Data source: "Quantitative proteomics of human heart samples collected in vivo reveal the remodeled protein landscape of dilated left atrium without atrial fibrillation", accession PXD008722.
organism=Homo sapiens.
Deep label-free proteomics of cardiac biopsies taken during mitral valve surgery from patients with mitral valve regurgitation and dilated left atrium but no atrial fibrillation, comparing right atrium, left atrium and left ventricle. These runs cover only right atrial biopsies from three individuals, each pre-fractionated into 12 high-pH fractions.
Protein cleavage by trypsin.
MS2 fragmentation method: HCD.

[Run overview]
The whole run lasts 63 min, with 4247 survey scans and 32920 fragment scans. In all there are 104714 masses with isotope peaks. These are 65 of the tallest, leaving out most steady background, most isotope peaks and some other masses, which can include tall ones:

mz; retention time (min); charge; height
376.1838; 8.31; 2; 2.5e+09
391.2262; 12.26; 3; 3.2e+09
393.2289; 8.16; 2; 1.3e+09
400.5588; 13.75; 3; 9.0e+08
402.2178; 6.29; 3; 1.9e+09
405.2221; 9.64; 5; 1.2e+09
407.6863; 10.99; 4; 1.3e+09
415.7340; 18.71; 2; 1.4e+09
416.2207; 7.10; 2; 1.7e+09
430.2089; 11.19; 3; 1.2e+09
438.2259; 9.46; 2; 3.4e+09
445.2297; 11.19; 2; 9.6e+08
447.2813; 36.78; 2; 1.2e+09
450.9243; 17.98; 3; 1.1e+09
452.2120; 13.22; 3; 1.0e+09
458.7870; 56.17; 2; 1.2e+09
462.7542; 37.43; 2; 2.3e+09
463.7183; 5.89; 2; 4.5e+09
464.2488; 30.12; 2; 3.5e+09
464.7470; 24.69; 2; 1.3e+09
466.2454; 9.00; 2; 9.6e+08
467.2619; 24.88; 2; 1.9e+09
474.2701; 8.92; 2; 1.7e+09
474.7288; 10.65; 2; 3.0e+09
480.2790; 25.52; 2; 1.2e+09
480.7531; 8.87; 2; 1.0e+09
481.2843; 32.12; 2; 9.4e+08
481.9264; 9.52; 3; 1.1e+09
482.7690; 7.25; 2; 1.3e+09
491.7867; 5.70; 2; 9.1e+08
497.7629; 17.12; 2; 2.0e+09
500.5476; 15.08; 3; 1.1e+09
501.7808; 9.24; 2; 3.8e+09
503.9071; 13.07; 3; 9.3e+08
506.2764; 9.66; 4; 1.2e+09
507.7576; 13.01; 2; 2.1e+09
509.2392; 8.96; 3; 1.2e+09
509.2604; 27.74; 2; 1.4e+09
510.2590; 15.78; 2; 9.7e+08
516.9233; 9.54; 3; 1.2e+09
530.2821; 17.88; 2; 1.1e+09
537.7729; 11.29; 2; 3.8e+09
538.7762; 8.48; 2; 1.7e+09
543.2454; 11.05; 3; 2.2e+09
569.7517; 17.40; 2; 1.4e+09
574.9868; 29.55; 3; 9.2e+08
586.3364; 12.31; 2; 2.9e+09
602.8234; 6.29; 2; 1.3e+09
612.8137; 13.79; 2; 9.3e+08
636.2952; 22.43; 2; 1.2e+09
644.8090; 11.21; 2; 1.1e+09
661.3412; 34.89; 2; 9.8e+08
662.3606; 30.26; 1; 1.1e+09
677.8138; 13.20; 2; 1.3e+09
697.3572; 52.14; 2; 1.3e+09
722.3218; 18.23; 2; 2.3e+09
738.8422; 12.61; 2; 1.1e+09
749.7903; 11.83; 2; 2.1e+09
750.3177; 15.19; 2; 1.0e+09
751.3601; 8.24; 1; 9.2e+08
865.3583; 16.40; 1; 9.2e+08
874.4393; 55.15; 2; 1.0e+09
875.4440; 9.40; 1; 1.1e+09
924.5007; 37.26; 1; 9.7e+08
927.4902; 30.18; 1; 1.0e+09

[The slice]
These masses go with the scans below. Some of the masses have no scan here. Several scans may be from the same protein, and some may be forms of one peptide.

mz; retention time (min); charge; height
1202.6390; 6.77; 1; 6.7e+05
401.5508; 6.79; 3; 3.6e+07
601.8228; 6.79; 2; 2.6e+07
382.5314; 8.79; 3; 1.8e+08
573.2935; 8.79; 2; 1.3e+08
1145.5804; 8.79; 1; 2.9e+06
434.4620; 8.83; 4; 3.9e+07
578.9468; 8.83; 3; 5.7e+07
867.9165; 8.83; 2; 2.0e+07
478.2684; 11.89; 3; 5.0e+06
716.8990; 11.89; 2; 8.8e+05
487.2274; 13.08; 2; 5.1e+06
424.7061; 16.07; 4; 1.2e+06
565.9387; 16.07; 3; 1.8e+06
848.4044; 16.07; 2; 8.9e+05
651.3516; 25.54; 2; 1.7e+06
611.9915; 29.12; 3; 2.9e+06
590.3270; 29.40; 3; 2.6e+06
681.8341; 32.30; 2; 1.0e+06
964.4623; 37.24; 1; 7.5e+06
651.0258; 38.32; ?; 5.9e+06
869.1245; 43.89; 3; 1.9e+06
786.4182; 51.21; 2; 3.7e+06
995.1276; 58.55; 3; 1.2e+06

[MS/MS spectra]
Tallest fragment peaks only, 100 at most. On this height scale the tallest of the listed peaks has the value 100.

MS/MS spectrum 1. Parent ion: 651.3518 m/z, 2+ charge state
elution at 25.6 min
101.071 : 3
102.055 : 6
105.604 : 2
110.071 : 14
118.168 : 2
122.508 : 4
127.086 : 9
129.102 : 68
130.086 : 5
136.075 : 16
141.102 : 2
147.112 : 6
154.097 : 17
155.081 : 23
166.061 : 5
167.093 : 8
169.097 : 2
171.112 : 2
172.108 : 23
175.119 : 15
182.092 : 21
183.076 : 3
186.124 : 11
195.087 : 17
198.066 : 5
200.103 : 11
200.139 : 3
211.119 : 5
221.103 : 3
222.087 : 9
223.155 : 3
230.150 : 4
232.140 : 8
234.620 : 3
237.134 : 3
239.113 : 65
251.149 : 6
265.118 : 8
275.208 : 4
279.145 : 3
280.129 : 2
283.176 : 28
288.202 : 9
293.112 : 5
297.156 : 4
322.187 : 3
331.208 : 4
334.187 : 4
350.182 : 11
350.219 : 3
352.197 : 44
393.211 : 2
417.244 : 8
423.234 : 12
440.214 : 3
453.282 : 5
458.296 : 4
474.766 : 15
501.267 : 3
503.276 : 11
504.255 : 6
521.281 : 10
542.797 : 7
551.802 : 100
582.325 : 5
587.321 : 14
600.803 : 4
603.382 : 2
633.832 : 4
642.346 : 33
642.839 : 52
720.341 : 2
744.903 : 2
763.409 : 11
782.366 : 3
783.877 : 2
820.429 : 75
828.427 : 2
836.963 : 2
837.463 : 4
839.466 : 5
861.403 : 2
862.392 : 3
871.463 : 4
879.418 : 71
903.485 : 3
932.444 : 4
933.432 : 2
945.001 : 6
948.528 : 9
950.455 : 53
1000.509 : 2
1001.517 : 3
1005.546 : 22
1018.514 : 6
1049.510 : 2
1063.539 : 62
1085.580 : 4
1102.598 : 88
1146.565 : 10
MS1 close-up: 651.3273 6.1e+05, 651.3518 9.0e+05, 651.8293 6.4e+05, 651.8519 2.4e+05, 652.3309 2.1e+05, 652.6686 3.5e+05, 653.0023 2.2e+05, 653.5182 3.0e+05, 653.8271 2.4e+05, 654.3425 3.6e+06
Fragment annotation:
ion	m/z
y1	175.119
y2	232.140
y3	331.208
y4	521.281
y6	763.409
y7	820.429
y8	948.528
y8++	474.766
y9	1005.546
y9++	503.276
y10	1102.598
y10++	551.802
y11++	587.321
b2	200.103
b3	297.156
y4-NH3	504.255
y10-NH3	1085.580
y10-H2O++	542.797
b2-H2O	182.092
b2-NH3	183.076
b3-H2O	279.145
b3-NH3	280.129
a1	101.071
a2	172.108
precursor-H2O++	642.346
precursor-NH3++	642.839
PG-CO internal	127.086
AP-CO internal	141.102
PG internal	155.081
AP internal	169.097
GL internal	171.112
GK internal	186.124
PGK internal	283.176
PGKGL internal	453.282
PGKGLE internal	582.325
immonium E	102.055
Interpretation: QAPGKGLEW(kyn)VGR (high)
Source protein: Immunoglobulin heavy variable 3-72 (IGHV3-72, A0A0B4J1Y9) (or a close relative)

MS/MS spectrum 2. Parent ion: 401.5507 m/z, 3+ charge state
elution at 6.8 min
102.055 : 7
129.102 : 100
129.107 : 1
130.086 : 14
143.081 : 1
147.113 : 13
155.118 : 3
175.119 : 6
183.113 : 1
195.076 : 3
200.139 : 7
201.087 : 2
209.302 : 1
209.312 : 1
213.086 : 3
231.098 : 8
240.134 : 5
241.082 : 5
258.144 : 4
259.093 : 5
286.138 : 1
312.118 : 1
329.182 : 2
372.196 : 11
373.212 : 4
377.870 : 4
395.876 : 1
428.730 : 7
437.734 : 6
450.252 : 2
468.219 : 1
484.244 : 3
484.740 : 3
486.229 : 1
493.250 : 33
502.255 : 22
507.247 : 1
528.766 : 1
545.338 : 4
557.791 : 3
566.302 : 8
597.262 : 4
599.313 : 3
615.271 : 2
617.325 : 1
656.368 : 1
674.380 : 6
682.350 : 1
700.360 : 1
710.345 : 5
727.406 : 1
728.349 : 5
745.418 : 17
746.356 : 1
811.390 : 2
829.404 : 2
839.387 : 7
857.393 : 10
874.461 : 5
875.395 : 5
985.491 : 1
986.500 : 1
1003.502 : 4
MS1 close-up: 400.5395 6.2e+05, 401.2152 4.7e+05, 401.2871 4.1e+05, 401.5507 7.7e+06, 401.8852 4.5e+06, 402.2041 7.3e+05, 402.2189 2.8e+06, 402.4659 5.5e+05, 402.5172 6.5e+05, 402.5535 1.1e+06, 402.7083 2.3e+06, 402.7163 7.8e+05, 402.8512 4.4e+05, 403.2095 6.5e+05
Fragment annotation:
ion	m/z
y1	147.113
y4	545.338
y5	674.380
y6	745.418
y6++	373.212
y7	874.461
y7++	437.734
y8	1003.502
y8++	502.255
y9++	566.302
y9+++	377.870
b2	200.139
b3	329.182
b9++	528.766
y1-H2O	129.102
y1-NH3	130.086
y2-H2O	258.144
y5-H2O	656.368
y6-H2O	727.406
y7-H2O++	428.730
y8-H2O	985.491
y8-H2O++	493.250
y9-NH3++	557.791
b2-NH3	183.113
precursor-NH3+++	395.876
EA internal	201.087
EE-CO internal	231.098
EE-H2O internal	241.082
EE internal	259.093
EAER internal	486.229
immonium E	102.055
y8-H2O M+1	986.500
Interpretation: AKEEAERLEK (very high)
Source protein: Radixin (RDX, P35241)

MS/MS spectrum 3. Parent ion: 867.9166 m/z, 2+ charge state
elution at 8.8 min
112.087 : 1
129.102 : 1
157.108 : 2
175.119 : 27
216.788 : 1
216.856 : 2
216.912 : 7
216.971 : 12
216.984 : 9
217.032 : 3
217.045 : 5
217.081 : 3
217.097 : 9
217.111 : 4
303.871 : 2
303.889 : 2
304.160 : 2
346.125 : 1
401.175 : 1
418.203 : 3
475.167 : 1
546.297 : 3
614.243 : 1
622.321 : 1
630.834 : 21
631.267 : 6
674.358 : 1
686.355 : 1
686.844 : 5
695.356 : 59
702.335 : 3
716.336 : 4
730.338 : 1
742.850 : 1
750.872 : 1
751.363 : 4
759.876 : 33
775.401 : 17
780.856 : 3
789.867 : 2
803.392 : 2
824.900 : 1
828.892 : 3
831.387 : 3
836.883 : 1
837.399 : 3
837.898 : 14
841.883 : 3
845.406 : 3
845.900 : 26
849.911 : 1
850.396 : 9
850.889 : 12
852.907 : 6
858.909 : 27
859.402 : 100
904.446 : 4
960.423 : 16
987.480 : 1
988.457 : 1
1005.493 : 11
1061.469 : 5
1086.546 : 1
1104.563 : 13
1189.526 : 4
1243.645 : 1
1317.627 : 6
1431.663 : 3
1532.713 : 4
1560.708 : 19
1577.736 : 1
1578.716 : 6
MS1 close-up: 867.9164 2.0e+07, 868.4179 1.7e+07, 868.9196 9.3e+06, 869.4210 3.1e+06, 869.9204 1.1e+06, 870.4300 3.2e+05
Fragment annotation:
ion	m/z
y1	175.119
y2	304.160
y3	418.203
y4	546.297
y5	674.358
y6	775.401
y7	904.446
y8	1005.493
y9	1104.563
y10++	630.834
y11++	695.356
y12++	759.876
b2	217.081
b3	346.125
b4	475.167
b5	631.267
b6	730.338
b7	831.387
b8	960.423
b9	1061.469
b10	1189.526
b11	1317.627
b12	1431.663
b12++	716.336
b13	1560.708
b13++	780.856
y1-H2O	157.108
y3-NH3	401.175
y8-H2O	987.480
y8-NH3	988.457
y9-H2O	1086.546
y10-NH3	1243.645
y10-NH3++	622.321
y11-H2O++	686.355
y11-NH3++	686.844
y12-H2O++	750.872
y12-NH3++	751.363
b5-NH3	614.243
a6	702.335
a7	803.392
a13	1532.713
precursor-H2O++	858.909
precursor-NH3++	859.402
immonium R-NH3	112.087
Interpretation: SEEERVTETQKNER (very high)
Source protein: Radixin (RDX, P35241)

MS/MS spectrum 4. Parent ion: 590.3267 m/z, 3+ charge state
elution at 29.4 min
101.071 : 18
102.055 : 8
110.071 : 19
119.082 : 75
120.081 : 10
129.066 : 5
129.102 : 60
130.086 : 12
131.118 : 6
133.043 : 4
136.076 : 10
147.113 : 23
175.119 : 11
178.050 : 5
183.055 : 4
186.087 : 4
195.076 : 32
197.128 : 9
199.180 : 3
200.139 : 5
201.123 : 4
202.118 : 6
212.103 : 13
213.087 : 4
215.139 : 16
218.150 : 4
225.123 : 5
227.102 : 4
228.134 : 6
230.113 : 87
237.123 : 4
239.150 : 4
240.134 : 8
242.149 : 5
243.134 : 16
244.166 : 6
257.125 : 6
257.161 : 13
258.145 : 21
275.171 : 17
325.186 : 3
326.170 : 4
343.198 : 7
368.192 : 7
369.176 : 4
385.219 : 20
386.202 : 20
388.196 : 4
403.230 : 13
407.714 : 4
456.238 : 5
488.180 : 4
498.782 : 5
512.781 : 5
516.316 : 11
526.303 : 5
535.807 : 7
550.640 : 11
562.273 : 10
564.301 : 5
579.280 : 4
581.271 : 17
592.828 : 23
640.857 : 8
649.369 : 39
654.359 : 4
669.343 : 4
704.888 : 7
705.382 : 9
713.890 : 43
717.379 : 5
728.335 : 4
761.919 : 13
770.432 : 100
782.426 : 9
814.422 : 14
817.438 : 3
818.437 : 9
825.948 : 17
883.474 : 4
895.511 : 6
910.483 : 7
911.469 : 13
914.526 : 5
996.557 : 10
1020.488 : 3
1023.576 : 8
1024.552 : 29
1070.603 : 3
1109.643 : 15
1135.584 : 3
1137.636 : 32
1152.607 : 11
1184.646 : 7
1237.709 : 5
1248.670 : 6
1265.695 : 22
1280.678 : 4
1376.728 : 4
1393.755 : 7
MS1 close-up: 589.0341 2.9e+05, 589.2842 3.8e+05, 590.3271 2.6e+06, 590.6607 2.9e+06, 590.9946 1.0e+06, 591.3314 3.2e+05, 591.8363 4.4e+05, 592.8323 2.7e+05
Fragment annotation:
ion	m/z
y1	147.113
y2	275.171
y3	403.230
y3++	202.118
y4	516.316
y9	1070.603
y9++	535.807
y10	1184.646
y10++	592.828
y11++	649.369
y12++	713.890
y13++	770.432
b2	230.113
b3	343.198
y1-H2O	129.102
y1-NH3	130.086
y2-H2O	257.161
y2-NH3	258.145
y3-H2O	385.219
y3-NH3	386.202
y8-NH3	996.557
y8-NH3++	498.782
y11-NH3++	640.857
y12-H2O++	704.888
y12-NH3++	705.382
y13-NH3++	761.919
y14-NH3++	825.948
b2-H2O	212.103
b2-NH3	213.087
b3-H2O	325.186
b3-NH3	326.170
b10-NH3++	562.273
IN-CO internal	200.139
LE-CO internal	215.139
LE-H2O internal	225.123
IN internal	228.134
QL internal	242.149
LE internal	243.134
QQ internal	257.125
immonium Q	101.071
immonium E	102.055
Interpretation: TQLEINGRNNLIQQK (very high)
Source protein: Muscleblind-like protein 1 (MBNL1, Q9NR56) (or a close relative)

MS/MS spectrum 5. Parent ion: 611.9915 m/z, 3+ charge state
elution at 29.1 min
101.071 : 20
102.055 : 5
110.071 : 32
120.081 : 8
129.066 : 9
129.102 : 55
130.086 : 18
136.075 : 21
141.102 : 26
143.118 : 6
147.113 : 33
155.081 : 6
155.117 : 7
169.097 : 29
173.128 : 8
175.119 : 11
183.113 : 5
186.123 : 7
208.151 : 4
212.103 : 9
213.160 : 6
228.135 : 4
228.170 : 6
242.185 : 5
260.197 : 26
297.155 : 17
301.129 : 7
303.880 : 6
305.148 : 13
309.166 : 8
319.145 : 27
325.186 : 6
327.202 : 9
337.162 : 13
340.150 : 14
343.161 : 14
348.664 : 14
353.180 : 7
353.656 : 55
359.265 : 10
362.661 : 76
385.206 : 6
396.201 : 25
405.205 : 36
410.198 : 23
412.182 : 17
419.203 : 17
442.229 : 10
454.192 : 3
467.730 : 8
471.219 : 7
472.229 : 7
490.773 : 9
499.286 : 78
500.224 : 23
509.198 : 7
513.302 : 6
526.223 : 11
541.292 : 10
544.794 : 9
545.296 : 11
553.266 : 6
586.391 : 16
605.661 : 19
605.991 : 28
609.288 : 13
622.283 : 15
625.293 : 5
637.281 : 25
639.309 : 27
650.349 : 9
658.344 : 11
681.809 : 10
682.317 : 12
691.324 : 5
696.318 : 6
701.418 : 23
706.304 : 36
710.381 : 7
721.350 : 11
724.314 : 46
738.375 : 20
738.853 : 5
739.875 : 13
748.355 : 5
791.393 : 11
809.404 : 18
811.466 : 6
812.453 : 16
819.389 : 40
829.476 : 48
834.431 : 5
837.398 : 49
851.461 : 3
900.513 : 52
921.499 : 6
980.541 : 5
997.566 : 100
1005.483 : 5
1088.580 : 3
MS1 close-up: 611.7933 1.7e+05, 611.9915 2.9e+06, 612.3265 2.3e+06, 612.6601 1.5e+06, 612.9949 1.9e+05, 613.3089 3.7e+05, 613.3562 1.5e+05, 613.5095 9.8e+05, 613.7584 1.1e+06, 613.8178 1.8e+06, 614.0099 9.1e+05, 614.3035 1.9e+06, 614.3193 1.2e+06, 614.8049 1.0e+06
Fragment annotation:
ion	m/z
y1	147.113
y2	260.197
y3	359.265
y5	586.391
y6	701.418
y7	829.476
y8	900.513
y9	997.566
y9++	499.286
b2	129.066
b4	337.162
b5	500.224
b6	637.281
b6++	319.145
b7	724.314
b7++	362.661
b8	837.398
b8++	419.203
b9++	467.730
b10	1005.483
b13++	681.809
y1-H2O	129.102
y1-NH3	130.086
y2-H2O	242.185
y7-H2O	811.466
y7-NH3	812.453
y9-NH3	980.541
y9-NH3++	490.773
b7-H2O	706.304
b7-H2O++	353.656
b8-H2O	819.389
b8-H2O++	410.198
a2	101.071
a4	309.166
a5	472.229
a6	609.288
a7	696.318
a8	809.404
precursor-H2O+++	605.991
PA-CO internal	141.102
PA internal	169.097
LV internal	213.160
NL internal	228.135
PAQ internal	297.155
HY internal	301.129
NLV internal	327.202
DNL internal	343.161
PAQD internal	412.182
DNLV internal	442.229
QDNL internal	471.219
PAQDN internal	526.223
PAQDNL internal	639.309
immonium H	110.071
immonium Y	136.075
b13++ M+1	682.317
Interpretation: GAAHYHSLPAQDNLVLK (very high)
Source protein: Nebulin-related-anchoring protein (NRAP, Q86VF7)

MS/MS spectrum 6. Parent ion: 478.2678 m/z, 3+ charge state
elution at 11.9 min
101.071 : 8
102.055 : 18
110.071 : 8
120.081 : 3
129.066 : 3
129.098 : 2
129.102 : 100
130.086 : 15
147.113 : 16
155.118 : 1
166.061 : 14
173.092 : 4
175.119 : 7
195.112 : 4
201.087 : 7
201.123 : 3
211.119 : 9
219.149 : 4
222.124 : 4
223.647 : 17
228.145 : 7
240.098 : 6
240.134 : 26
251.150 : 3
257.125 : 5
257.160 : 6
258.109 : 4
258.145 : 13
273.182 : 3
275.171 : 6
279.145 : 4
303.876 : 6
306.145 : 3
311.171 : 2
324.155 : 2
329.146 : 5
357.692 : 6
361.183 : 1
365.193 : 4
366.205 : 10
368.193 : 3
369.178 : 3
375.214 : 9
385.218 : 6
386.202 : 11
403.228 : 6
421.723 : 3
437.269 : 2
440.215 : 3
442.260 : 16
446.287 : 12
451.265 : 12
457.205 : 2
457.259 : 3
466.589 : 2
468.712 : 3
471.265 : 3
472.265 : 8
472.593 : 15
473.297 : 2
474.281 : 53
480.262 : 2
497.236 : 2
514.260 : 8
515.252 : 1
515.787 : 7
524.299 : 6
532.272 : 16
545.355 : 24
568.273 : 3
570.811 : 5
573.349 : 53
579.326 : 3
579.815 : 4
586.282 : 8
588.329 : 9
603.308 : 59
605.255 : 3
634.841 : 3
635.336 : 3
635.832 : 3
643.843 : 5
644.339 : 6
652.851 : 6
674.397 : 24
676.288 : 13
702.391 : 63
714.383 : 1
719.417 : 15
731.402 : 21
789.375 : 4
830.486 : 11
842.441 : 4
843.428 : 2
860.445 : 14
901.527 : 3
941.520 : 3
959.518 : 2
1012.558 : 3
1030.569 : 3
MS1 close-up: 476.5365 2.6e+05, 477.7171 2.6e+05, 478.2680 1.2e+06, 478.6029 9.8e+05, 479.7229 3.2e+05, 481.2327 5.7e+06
Fragment annotation:
ion	m/z
y1	147.113
y2	275.171
y3	403.228
y4	532.272
y5	603.308
y6	731.402
y6++	366.205
y7	860.445
y8	959.518
y8++	480.262
b2	228.145
b3	375.214
b4	474.281
b5	573.349
b6	702.391
b7	830.486
b8	901.527
b8++	451.265
b9	1030.569
b9++	515.787
b10++	579.815
b11++	643.843
y1-H2O	129.102
y1-NH3	130.086
y2-H2O	257.160
y2-NH3	258.145
y3-H2O	385.218
y3-NH3	386.202
y4-H2O	514.260
y5-NH3	586.282
y6-NH3	714.383
y6-NH3++	357.692
y7-H2O	842.441
y7-H2O++	421.723
b2-NH3	211.119
b4-NH3	457.259
b8-H2O++	442.260
b9-H2O	1012.558
b10-H2O++	570.811
b11-H2O++	634.841
b11-NH3++	635.336
a4	446.287
a5	545.355
a6	674.397
precursor-H2O+++	472.265
precursor-NH3+++	472.593
AE-CO internal	173.092
AE internal	201.087
EQ-H2O internal	240.098
QQ internal	257.125
EQ internal	258.109
AEQ internal	329.146
AEQQ internal	457.205
immonium Q	101.071
immonium E	102.055
immonium F	120.081
b11-NH3++ M+1	635.832
b11++ M+1	644.339
Interpretation: ARFVVEKAEQQK (very high)
Source protein: Prohibitin 1 (PHB1, P35232)

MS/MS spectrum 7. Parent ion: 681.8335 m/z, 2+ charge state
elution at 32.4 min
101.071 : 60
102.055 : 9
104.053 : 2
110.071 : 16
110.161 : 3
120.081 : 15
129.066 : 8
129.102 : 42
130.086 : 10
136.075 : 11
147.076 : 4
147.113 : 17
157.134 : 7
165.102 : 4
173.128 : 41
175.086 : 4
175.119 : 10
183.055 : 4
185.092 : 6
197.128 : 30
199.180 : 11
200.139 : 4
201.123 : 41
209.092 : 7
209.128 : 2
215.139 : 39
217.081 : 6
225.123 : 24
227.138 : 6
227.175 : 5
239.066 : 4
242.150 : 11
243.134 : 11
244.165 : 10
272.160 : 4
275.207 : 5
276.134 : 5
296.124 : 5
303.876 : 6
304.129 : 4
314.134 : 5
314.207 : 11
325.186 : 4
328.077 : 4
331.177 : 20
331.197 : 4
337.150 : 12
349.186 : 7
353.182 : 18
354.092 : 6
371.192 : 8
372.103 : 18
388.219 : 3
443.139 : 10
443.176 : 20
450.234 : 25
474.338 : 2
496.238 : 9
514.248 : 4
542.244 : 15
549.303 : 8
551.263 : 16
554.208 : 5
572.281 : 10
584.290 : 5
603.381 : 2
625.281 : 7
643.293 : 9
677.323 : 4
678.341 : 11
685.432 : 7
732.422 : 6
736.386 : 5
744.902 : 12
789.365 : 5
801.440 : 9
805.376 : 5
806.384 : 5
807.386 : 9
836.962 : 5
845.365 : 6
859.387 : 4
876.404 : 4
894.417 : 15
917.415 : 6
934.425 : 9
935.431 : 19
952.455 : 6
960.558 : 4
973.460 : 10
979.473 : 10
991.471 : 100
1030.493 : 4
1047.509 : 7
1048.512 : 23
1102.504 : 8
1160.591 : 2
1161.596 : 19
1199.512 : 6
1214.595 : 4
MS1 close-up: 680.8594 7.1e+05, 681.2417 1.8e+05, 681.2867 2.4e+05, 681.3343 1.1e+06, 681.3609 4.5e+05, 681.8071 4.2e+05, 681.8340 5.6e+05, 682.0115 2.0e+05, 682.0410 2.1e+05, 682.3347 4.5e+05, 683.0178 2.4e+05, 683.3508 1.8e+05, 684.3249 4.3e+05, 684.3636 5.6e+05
Fragment annotation: none
Interpretation: unknown

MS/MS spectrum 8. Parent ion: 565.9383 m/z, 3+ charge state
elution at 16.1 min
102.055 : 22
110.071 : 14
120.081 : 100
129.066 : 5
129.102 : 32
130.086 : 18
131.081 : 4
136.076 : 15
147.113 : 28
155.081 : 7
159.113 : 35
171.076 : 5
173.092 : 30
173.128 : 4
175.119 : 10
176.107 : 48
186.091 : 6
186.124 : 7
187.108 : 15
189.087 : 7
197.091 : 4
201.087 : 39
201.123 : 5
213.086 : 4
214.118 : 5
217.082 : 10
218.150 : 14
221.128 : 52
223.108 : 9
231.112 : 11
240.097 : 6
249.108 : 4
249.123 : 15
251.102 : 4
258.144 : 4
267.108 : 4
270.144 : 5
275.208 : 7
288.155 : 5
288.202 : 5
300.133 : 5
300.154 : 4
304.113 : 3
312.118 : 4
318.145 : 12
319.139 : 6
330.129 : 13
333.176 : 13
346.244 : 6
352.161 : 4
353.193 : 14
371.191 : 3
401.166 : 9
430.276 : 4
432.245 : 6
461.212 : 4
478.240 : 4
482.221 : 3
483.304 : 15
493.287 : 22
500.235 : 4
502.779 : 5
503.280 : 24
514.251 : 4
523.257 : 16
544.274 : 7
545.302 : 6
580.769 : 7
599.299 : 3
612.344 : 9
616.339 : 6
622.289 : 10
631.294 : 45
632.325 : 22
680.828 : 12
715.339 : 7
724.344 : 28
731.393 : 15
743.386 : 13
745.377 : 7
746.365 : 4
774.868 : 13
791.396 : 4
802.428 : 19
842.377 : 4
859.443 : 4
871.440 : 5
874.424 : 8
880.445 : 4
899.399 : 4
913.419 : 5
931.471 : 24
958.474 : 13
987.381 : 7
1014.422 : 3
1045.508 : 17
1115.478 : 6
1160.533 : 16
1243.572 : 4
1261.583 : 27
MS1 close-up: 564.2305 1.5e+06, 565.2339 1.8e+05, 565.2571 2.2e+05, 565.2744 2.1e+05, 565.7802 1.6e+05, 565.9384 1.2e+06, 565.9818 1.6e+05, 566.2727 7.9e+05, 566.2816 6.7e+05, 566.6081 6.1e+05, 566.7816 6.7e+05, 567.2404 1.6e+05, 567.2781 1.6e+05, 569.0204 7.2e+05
Fragment annotation:
ion	m/z
y1	147.113
y2	275.208
y3	346.244
y4	483.304
y5	612.344
y6	743.386
y7	871.440
y8	958.474
y9	1045.508
y9++	523.257
y10	1160.533
y10++	580.769
y11	1261.583
y11++	631.294
y12++	680.828
y13++	724.344
y14++	774.868
b2	249.123
y1-H2O	129.102
y1-NH3	130.086
y9-H2O++	514.251
y11-H2O	1243.572
y11-H2O++	622.289
y13-H2O++	715.339
b2-H2O	231.112
b3-H2O	318.145
a2	221.128
SV-CO internal	159.113
TS-H2O internal	171.076
VT-CO internal	173.128
SV internal	187.108
TS internal	189.087
VT internal	201.123
TD internal	217.082
EH internal	267.108
TSV-H2O internal	270.144
TSV internal	288.155
TDS internal	304.113
immonium E	102.055
immonium H	110.071
immonium F	120.081
Interpretation: FTSVTDSSQMEHAKK (very high)
Source protein: Nebulin-related-anchoring protein (NRAP, Q86VF7)

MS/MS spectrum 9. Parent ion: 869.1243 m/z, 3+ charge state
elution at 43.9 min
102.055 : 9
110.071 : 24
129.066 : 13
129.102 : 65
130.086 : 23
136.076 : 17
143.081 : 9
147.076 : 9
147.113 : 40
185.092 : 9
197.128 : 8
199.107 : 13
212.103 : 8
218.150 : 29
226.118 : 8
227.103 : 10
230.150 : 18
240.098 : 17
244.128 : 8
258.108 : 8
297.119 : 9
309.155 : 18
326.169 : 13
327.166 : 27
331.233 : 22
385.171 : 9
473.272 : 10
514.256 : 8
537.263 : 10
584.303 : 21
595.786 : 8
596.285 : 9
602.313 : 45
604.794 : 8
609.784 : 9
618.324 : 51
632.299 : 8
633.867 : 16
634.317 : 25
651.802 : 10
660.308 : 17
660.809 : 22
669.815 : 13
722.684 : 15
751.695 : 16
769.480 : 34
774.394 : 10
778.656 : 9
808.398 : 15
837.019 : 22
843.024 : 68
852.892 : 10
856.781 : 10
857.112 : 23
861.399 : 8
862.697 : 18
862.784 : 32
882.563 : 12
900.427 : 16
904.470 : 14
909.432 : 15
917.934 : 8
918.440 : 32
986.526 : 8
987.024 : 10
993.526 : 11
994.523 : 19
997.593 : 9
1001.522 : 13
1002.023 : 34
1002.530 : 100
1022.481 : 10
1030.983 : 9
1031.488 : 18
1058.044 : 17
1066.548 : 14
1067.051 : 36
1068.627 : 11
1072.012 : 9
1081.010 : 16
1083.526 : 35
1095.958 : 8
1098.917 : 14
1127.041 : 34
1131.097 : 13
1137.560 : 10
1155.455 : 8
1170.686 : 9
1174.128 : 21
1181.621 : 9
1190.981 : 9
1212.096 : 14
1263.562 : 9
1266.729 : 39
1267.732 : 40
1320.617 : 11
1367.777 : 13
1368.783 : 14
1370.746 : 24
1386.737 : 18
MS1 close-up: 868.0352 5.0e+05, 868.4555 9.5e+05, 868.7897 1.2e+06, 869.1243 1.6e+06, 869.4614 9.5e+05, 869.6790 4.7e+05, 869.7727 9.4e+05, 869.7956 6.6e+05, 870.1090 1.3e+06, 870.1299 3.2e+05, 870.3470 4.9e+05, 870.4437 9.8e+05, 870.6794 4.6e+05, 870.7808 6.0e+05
Fragment annotation:
ion	m/z
y1	147.113
y2	218.150
y3	331.233
y7	769.480
y8	882.563
y9	997.593
y10	1068.627
y12	1266.729
y12++	633.867
y13	1367.777
b2	258.108
b9++	537.263
b15++	861.399
b16++	917.934
b18++	1030.983
y1-H2O	129.102
y1-NH3	130.086
b2-H2O	240.098
b3-H2O	297.119
b8-H2O	918.440
b10-H2O++	609.784
b11-H2O++	660.308
b16-NH3++	909.432
b18-NH3++	1022.481
b19-NH3++	1072.012
a1	102.055
precursor-NH3+++	862.784
DLP internal	326.169
PTAD internal	385.171
immonium H	110.071
immonium Y	136.076
b11-H2O++ M+1	660.809
b18++ M+1	1031.488
y12 M+1	1267.732
y13 M+1	1368.783
Interpretation: EQGENIKHHYTPTADLPEVLLAK picked at isotope +2 (very high)
Source protein: Nebulin-related-anchoring protein (NRAP, Q86VF7)

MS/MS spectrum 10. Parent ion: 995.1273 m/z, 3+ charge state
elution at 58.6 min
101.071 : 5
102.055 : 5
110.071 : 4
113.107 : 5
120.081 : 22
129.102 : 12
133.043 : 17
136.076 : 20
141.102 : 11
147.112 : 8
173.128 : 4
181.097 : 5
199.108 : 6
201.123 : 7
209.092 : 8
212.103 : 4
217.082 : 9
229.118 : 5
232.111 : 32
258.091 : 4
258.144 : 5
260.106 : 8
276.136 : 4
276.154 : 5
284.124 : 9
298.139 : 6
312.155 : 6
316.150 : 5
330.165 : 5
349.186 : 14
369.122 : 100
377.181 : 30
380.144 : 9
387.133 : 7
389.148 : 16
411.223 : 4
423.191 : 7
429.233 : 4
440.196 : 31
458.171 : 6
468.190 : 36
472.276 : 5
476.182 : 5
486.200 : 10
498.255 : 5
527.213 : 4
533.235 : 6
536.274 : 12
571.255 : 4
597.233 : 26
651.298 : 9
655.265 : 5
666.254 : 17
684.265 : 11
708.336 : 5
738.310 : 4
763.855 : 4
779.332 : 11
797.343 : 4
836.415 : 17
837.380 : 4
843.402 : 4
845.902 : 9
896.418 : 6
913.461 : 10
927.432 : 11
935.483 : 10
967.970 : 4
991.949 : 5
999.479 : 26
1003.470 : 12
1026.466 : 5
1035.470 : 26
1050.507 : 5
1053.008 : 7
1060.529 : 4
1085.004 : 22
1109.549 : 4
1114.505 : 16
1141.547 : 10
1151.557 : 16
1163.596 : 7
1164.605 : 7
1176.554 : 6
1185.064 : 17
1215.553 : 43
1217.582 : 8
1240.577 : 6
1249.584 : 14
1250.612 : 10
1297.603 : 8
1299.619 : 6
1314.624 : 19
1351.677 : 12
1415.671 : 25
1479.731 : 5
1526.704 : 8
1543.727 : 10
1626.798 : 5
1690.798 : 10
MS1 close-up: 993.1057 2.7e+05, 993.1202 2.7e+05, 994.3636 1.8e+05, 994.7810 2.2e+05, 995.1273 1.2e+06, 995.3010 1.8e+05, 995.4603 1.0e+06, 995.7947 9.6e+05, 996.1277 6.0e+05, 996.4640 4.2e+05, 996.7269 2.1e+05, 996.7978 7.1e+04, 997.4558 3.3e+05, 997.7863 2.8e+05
Fragment annotation:
ion	m/z
y1	147.112
y2	276.154
y3	423.191
y4	536.274
y5	651.298
y7	836.415
y8	999.479
y9	1114.505
y10	1215.553
y11	1314.624
y12	1415.671
y12++	708.336
y13	1543.727
y14	1690.798
y14++	845.902
y15++	927.432
y16++	991.949
y17++	1035.470
y18++	1085.004
y19++	1141.547
y20++	1185.064
y21++	1249.584
b3	387.133
b4	486.200
y1-H2O	129.102
y2-H2O	258.144
y4-CH4SO	472.276
y8-CH4SO	935.483
y9-CH4SO	1050.507
y10-CH4SO	1151.557
y11-NH3	1297.603
y12-CH4SO	1351.677
y13-CH4SO	1479.731
y13-NH3	1526.704
y13-NH3++	763.855
y14-CH4SO	1626.798
y17-CH4SO++	1003.470
y17-H2O++	1026.466
y18-CH4SO++	1053.008
y19-CH4SO++	1109.549
y20-NH3++	1176.554
y21-CH4SO++	1217.582
y21-H2O++	1240.577
b2-H2O	209.092
b3-H2O	369.122
b4-H2O	468.190
b5-H2O	597.233
b6-H2O	684.265
b7-H2O	797.343
b8-H2O	896.418
a1	102.055
a2	199.108
SL-CO internal	173.128
SL internal	201.123
ES internal	217.082
VE internal	229.118
C(cam)V-CO internal	232.111
PC(cam) internal	258.091
C(cam)V internal	260.106
FQ internal	276.136
VES-H2O internal	298.139
ESL-H2O internal	312.155
VES internal	316.150
ESL internal	330.165
YGK internal	349.186
FQT internal	377.181
SQ(deam)Y internal	380.144
C(cam)VE internal	389.148
VESL internal	429.233
C(cam)VES internal	476.182
SQ(deam)YF internal	527.213
immonium Q	101.071
immonium F	120.081
immonium C(cam)	133.043
immonium Y	136.076
Interpretation: EPC(cam)VESLVSQ(deam)YFQTVTDYGKDLM(ox)EK (very high)
Source protein: Apolipoprotein A-II (APOA2, P02652)

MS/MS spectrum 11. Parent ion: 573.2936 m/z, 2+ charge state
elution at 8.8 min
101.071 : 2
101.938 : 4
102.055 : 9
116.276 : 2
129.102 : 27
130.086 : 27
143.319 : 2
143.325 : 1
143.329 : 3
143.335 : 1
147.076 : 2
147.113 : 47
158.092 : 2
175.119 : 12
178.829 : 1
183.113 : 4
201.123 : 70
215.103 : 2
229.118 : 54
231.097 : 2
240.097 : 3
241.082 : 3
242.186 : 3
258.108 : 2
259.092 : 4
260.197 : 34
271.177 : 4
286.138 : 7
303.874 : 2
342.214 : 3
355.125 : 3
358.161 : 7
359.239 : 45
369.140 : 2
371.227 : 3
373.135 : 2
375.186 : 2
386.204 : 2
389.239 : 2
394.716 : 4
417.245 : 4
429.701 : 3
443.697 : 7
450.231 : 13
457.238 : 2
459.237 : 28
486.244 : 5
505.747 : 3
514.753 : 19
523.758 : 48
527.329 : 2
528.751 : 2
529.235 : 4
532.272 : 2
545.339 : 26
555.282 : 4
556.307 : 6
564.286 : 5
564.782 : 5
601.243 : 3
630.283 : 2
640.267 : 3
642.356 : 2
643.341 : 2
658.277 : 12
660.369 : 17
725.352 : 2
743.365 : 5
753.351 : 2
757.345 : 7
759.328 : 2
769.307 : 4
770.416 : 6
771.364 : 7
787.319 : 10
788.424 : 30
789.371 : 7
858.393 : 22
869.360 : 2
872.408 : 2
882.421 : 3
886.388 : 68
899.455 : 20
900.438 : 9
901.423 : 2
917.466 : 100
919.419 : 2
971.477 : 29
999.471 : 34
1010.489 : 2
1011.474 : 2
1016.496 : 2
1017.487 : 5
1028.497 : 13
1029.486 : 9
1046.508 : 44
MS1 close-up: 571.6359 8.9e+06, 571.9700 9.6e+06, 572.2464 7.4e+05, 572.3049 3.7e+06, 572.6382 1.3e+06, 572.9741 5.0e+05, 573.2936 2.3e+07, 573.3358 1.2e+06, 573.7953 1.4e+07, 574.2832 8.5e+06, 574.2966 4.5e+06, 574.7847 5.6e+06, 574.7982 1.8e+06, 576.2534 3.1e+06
Fragment annotation:
ion	m/z
y1	147.113
y2	260.197
y3	389.239
y4	545.339
y5	660.369
y6	788.424
y6++	394.716
y7	917.466
y7++	459.237
y8	1046.508
y8++	523.758
b2	229.118
b3	358.161
b5	601.243
b6	757.345
b7	886.388
b7++	443.697
b8	999.471
y1-H2O	129.102
y1-NH3	130.086
y2-H2O	242.186
y3-H2O	371.227
y4-H2O	527.329
y5-H2O	642.356
y5-NH3	643.341
y6-H2O	770.416
y6-NH3++	386.204
y7-H2O	899.455
y7-NH3	900.438
y7-H2O++	450.231
y8-H2O	1028.497
y8-NH3	1029.486
y8-H2O++	514.753
b7-NH3	869.360
a2	201.123
a7	858.393
a8	971.477
precursor-H2O++	564.286
precursor-NH3++	564.782
EE-CO internal	231.097
EQ-H2O internal	240.097
EE-H2O internal	241.082
EQ internal	258.108
EE internal	259.092
EQD-H2O internal	355.125
EQD internal	373.135
EQDR internal	529.235
immonium Q	101.071
immonium E	102.055
Interpretation: VEEQDREIK (very high)
Source protein: Collagen alpha-1(XIV) chain (COL14A1, Q05707)

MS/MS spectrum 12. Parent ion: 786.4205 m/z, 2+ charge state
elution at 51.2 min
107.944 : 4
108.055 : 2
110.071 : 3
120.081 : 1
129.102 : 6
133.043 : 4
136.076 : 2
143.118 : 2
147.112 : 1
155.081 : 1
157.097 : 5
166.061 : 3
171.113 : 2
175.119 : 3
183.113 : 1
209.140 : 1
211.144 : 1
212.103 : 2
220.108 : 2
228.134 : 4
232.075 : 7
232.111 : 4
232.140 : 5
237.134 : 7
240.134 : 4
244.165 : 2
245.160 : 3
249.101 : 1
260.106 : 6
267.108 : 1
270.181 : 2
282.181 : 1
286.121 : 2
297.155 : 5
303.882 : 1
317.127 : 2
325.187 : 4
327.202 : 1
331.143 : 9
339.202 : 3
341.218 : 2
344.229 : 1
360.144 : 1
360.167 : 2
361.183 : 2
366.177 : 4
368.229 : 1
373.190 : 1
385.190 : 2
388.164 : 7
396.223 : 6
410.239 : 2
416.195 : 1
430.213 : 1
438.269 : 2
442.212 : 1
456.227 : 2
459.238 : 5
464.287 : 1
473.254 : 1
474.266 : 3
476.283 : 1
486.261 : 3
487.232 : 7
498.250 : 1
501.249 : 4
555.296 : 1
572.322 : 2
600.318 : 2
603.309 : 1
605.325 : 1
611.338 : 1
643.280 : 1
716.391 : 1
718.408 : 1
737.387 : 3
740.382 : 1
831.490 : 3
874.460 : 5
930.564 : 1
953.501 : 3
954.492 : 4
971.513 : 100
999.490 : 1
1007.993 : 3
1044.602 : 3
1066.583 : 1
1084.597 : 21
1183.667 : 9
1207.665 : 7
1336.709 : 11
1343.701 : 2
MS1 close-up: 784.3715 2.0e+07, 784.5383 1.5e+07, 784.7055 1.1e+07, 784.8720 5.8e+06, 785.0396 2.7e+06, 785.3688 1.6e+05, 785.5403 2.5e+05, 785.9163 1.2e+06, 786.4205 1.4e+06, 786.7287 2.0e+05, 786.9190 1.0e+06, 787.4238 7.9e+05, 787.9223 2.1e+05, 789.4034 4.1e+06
Fragment annotation:
ion	m/z
y1	175.119
y2	232.140
y3	361.183
y4	474.266
y5	603.309
y6	716.391
y8	874.460
y9	971.513
y9++	486.261
y10	1084.597
y11	1183.667
y12	1343.701
b2	157.097
b3	228.134
b4	388.164
b5	487.232
b6	600.318
y9-H2O	953.501
y9-NH3	954.492
y10-H2O	1066.583
a2	129.102
a4	360.167
a5	459.238
a6	572.322
VA-CO internal	143.118
PG internal	155.081
VA internal	171.113
IP internal	211.144
AC(cam) internal	232.075
C(cam)V-CO internal	232.111
C(cam)V internal	260.106
VAC(cam) internal	331.143
C(cam)VI internal	373.190
VAC(cam)V internal	430.213
PGTLEI internal	611.338
immonium C(cam)	133.043
Interpretation: GVAC(cam)VIPGTLEIEGR picked at isotope +1 (very high)
Source protein: Nebulin-related-anchoring protein (NRAP, Q86VF7)

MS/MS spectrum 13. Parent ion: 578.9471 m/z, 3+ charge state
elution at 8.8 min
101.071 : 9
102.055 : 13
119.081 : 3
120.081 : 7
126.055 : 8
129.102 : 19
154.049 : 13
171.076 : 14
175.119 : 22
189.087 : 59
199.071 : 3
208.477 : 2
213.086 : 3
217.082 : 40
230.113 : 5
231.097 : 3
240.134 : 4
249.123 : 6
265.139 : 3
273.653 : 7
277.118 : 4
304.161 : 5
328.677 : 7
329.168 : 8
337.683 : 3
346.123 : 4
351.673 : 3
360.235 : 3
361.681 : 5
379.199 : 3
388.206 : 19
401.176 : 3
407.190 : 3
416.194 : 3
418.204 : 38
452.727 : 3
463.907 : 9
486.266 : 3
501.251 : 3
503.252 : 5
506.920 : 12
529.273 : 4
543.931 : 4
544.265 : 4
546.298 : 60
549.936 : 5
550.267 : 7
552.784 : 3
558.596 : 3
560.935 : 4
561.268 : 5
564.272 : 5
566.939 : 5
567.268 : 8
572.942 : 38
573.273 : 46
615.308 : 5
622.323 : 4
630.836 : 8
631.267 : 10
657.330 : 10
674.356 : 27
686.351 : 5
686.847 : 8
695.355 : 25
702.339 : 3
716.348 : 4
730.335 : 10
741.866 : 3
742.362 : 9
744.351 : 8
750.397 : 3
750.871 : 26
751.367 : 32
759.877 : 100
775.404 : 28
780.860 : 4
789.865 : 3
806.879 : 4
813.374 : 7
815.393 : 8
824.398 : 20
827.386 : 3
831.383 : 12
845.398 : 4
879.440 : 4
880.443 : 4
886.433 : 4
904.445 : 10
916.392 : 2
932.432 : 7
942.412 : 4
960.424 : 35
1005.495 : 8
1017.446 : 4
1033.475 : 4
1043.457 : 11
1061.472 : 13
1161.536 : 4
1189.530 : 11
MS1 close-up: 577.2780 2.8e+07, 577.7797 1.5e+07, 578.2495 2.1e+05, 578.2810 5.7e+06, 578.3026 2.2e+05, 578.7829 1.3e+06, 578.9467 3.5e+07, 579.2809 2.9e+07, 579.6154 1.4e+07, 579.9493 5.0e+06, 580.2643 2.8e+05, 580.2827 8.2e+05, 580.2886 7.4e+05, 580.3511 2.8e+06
The same neutral mass as scan 3, at another charge and at about the same time. Shared peaks include scan 3's y4, y5, y6, y7, y8, y10++, y11++ and y12++.
Fragment annotation:
ion	m/z
y1	175.119
y2	304.161
y3	418.204
y4	546.298
y4++	273.653
y5	674.356
y5++	337.683
y6	775.404
y6++	388.206
y7	904.445
y7++	452.727
y8	1005.495
y8++	503.252
y9++	552.784
y10++	630.836
y11++	695.355
y11+++	463.907
y12++	759.877
y12+++	506.920
y13++	824.398
y13+++	549.936
b2	217.082
b3	346.123
b5	631.267
b6	730.335
b7	831.383
b7++	416.194
b8	960.424
b9	1061.472
b10	1189.530
b13++	780.860
y3-NH3	401.176
y4-NH3	529.273
y4-NH3++	265.139
y5-NH3	657.330
y5-H2O++	328.677
y5-NH3++	329.168
y6-H2O++	379.199
y7-H2O	886.433
y10-NH3++	622.323
y11-H2O++	686.351
y11-NH3++	686.847
y12-H2O++	750.871
y12-NH3++	751.367
y13-H2O++	815.393
b2-H2O	199.071
b7-H2O	813.374
b7-H2O++	407.190
b8-H2O	942.412
b9-H2O	1043.457
a2	189.087
a6	702.339
a8	932.432
a9	1033.475
a10	1161.536
precursor-H2O+++	572.942
precursor-NH3+++	573.273
TE-H2O internal	213.086
TQ internal	230.113
TE internal	231.097
ERVT internal	486.266
immonium Q	101.071
immonium E	102.055
y13+++ M+1	550.267
Interpretation: SEEERVTETQKNER (very high)
Source protein: Radixin (RDX, P35241)

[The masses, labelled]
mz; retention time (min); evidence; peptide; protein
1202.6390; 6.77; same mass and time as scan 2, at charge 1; AKEEAERLEK; RDX
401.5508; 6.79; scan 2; AKEEAERLEK; RDX
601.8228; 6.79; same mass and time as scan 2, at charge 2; AKEEAERLEK; RDX
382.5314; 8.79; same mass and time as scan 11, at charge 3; VEEQDREIK; COL14A1
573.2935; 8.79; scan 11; VEEQDREIK; COL14A1
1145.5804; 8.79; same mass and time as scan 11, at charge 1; VEEQDREIK; COL14A1
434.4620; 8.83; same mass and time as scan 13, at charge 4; SEEERVTETQKNER; RDX
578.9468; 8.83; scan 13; SEEERVTETQKNER; RDX
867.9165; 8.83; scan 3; SEEERVTETQKNER; RDX
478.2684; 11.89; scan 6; ARFVVEKAEQQK; PHB1
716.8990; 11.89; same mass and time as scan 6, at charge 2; ARFVVEKAEQQK; PHB1
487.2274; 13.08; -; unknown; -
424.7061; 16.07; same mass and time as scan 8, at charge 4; FTSVTDSSQMEHAKK; NRAP
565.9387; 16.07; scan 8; FTSVTDSSQMEHAKK; NRAP
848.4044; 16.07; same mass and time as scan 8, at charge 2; FTSVTDSSQMEHAKK; NRAP
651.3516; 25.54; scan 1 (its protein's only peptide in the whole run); QAPGKGLEW(kyn)VGR; IGHV3-72 (or a close relative) (rests on one peptide)
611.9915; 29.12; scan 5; GAAHYHSLPAQDNLVLK; NRAP
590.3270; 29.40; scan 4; TQLEINGRNNLIQQK; MBNL1 (or a close relative)
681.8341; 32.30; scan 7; unknown; -
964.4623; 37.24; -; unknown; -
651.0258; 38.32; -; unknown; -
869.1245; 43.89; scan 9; EQGENIKHHYTPTADLPEVLLAK picked at isotope +2; NRAP
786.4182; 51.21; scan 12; GVAC(cam)VIPGTLEIEGR picked at isotope +1; NRAP
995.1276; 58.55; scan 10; EPC(cam)VESLVSQ(deam)YFQTVTDYGKDLM(ox)EK; APOA2

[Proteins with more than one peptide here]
- Scans 2, 3 and 13: 2 peptides of Radixin (RDX, P35241). These scans cover residues 382-391 and 510-523 of its 583 residues.
- Scans 5, 8, 9 and 12: 4 peptides of Nebulin-related-anchoring protein (NRAP, Q86VF7). These scans cover residues 343-359, 727-741, 996-1018 and 1178-1192 of its 1730 residues.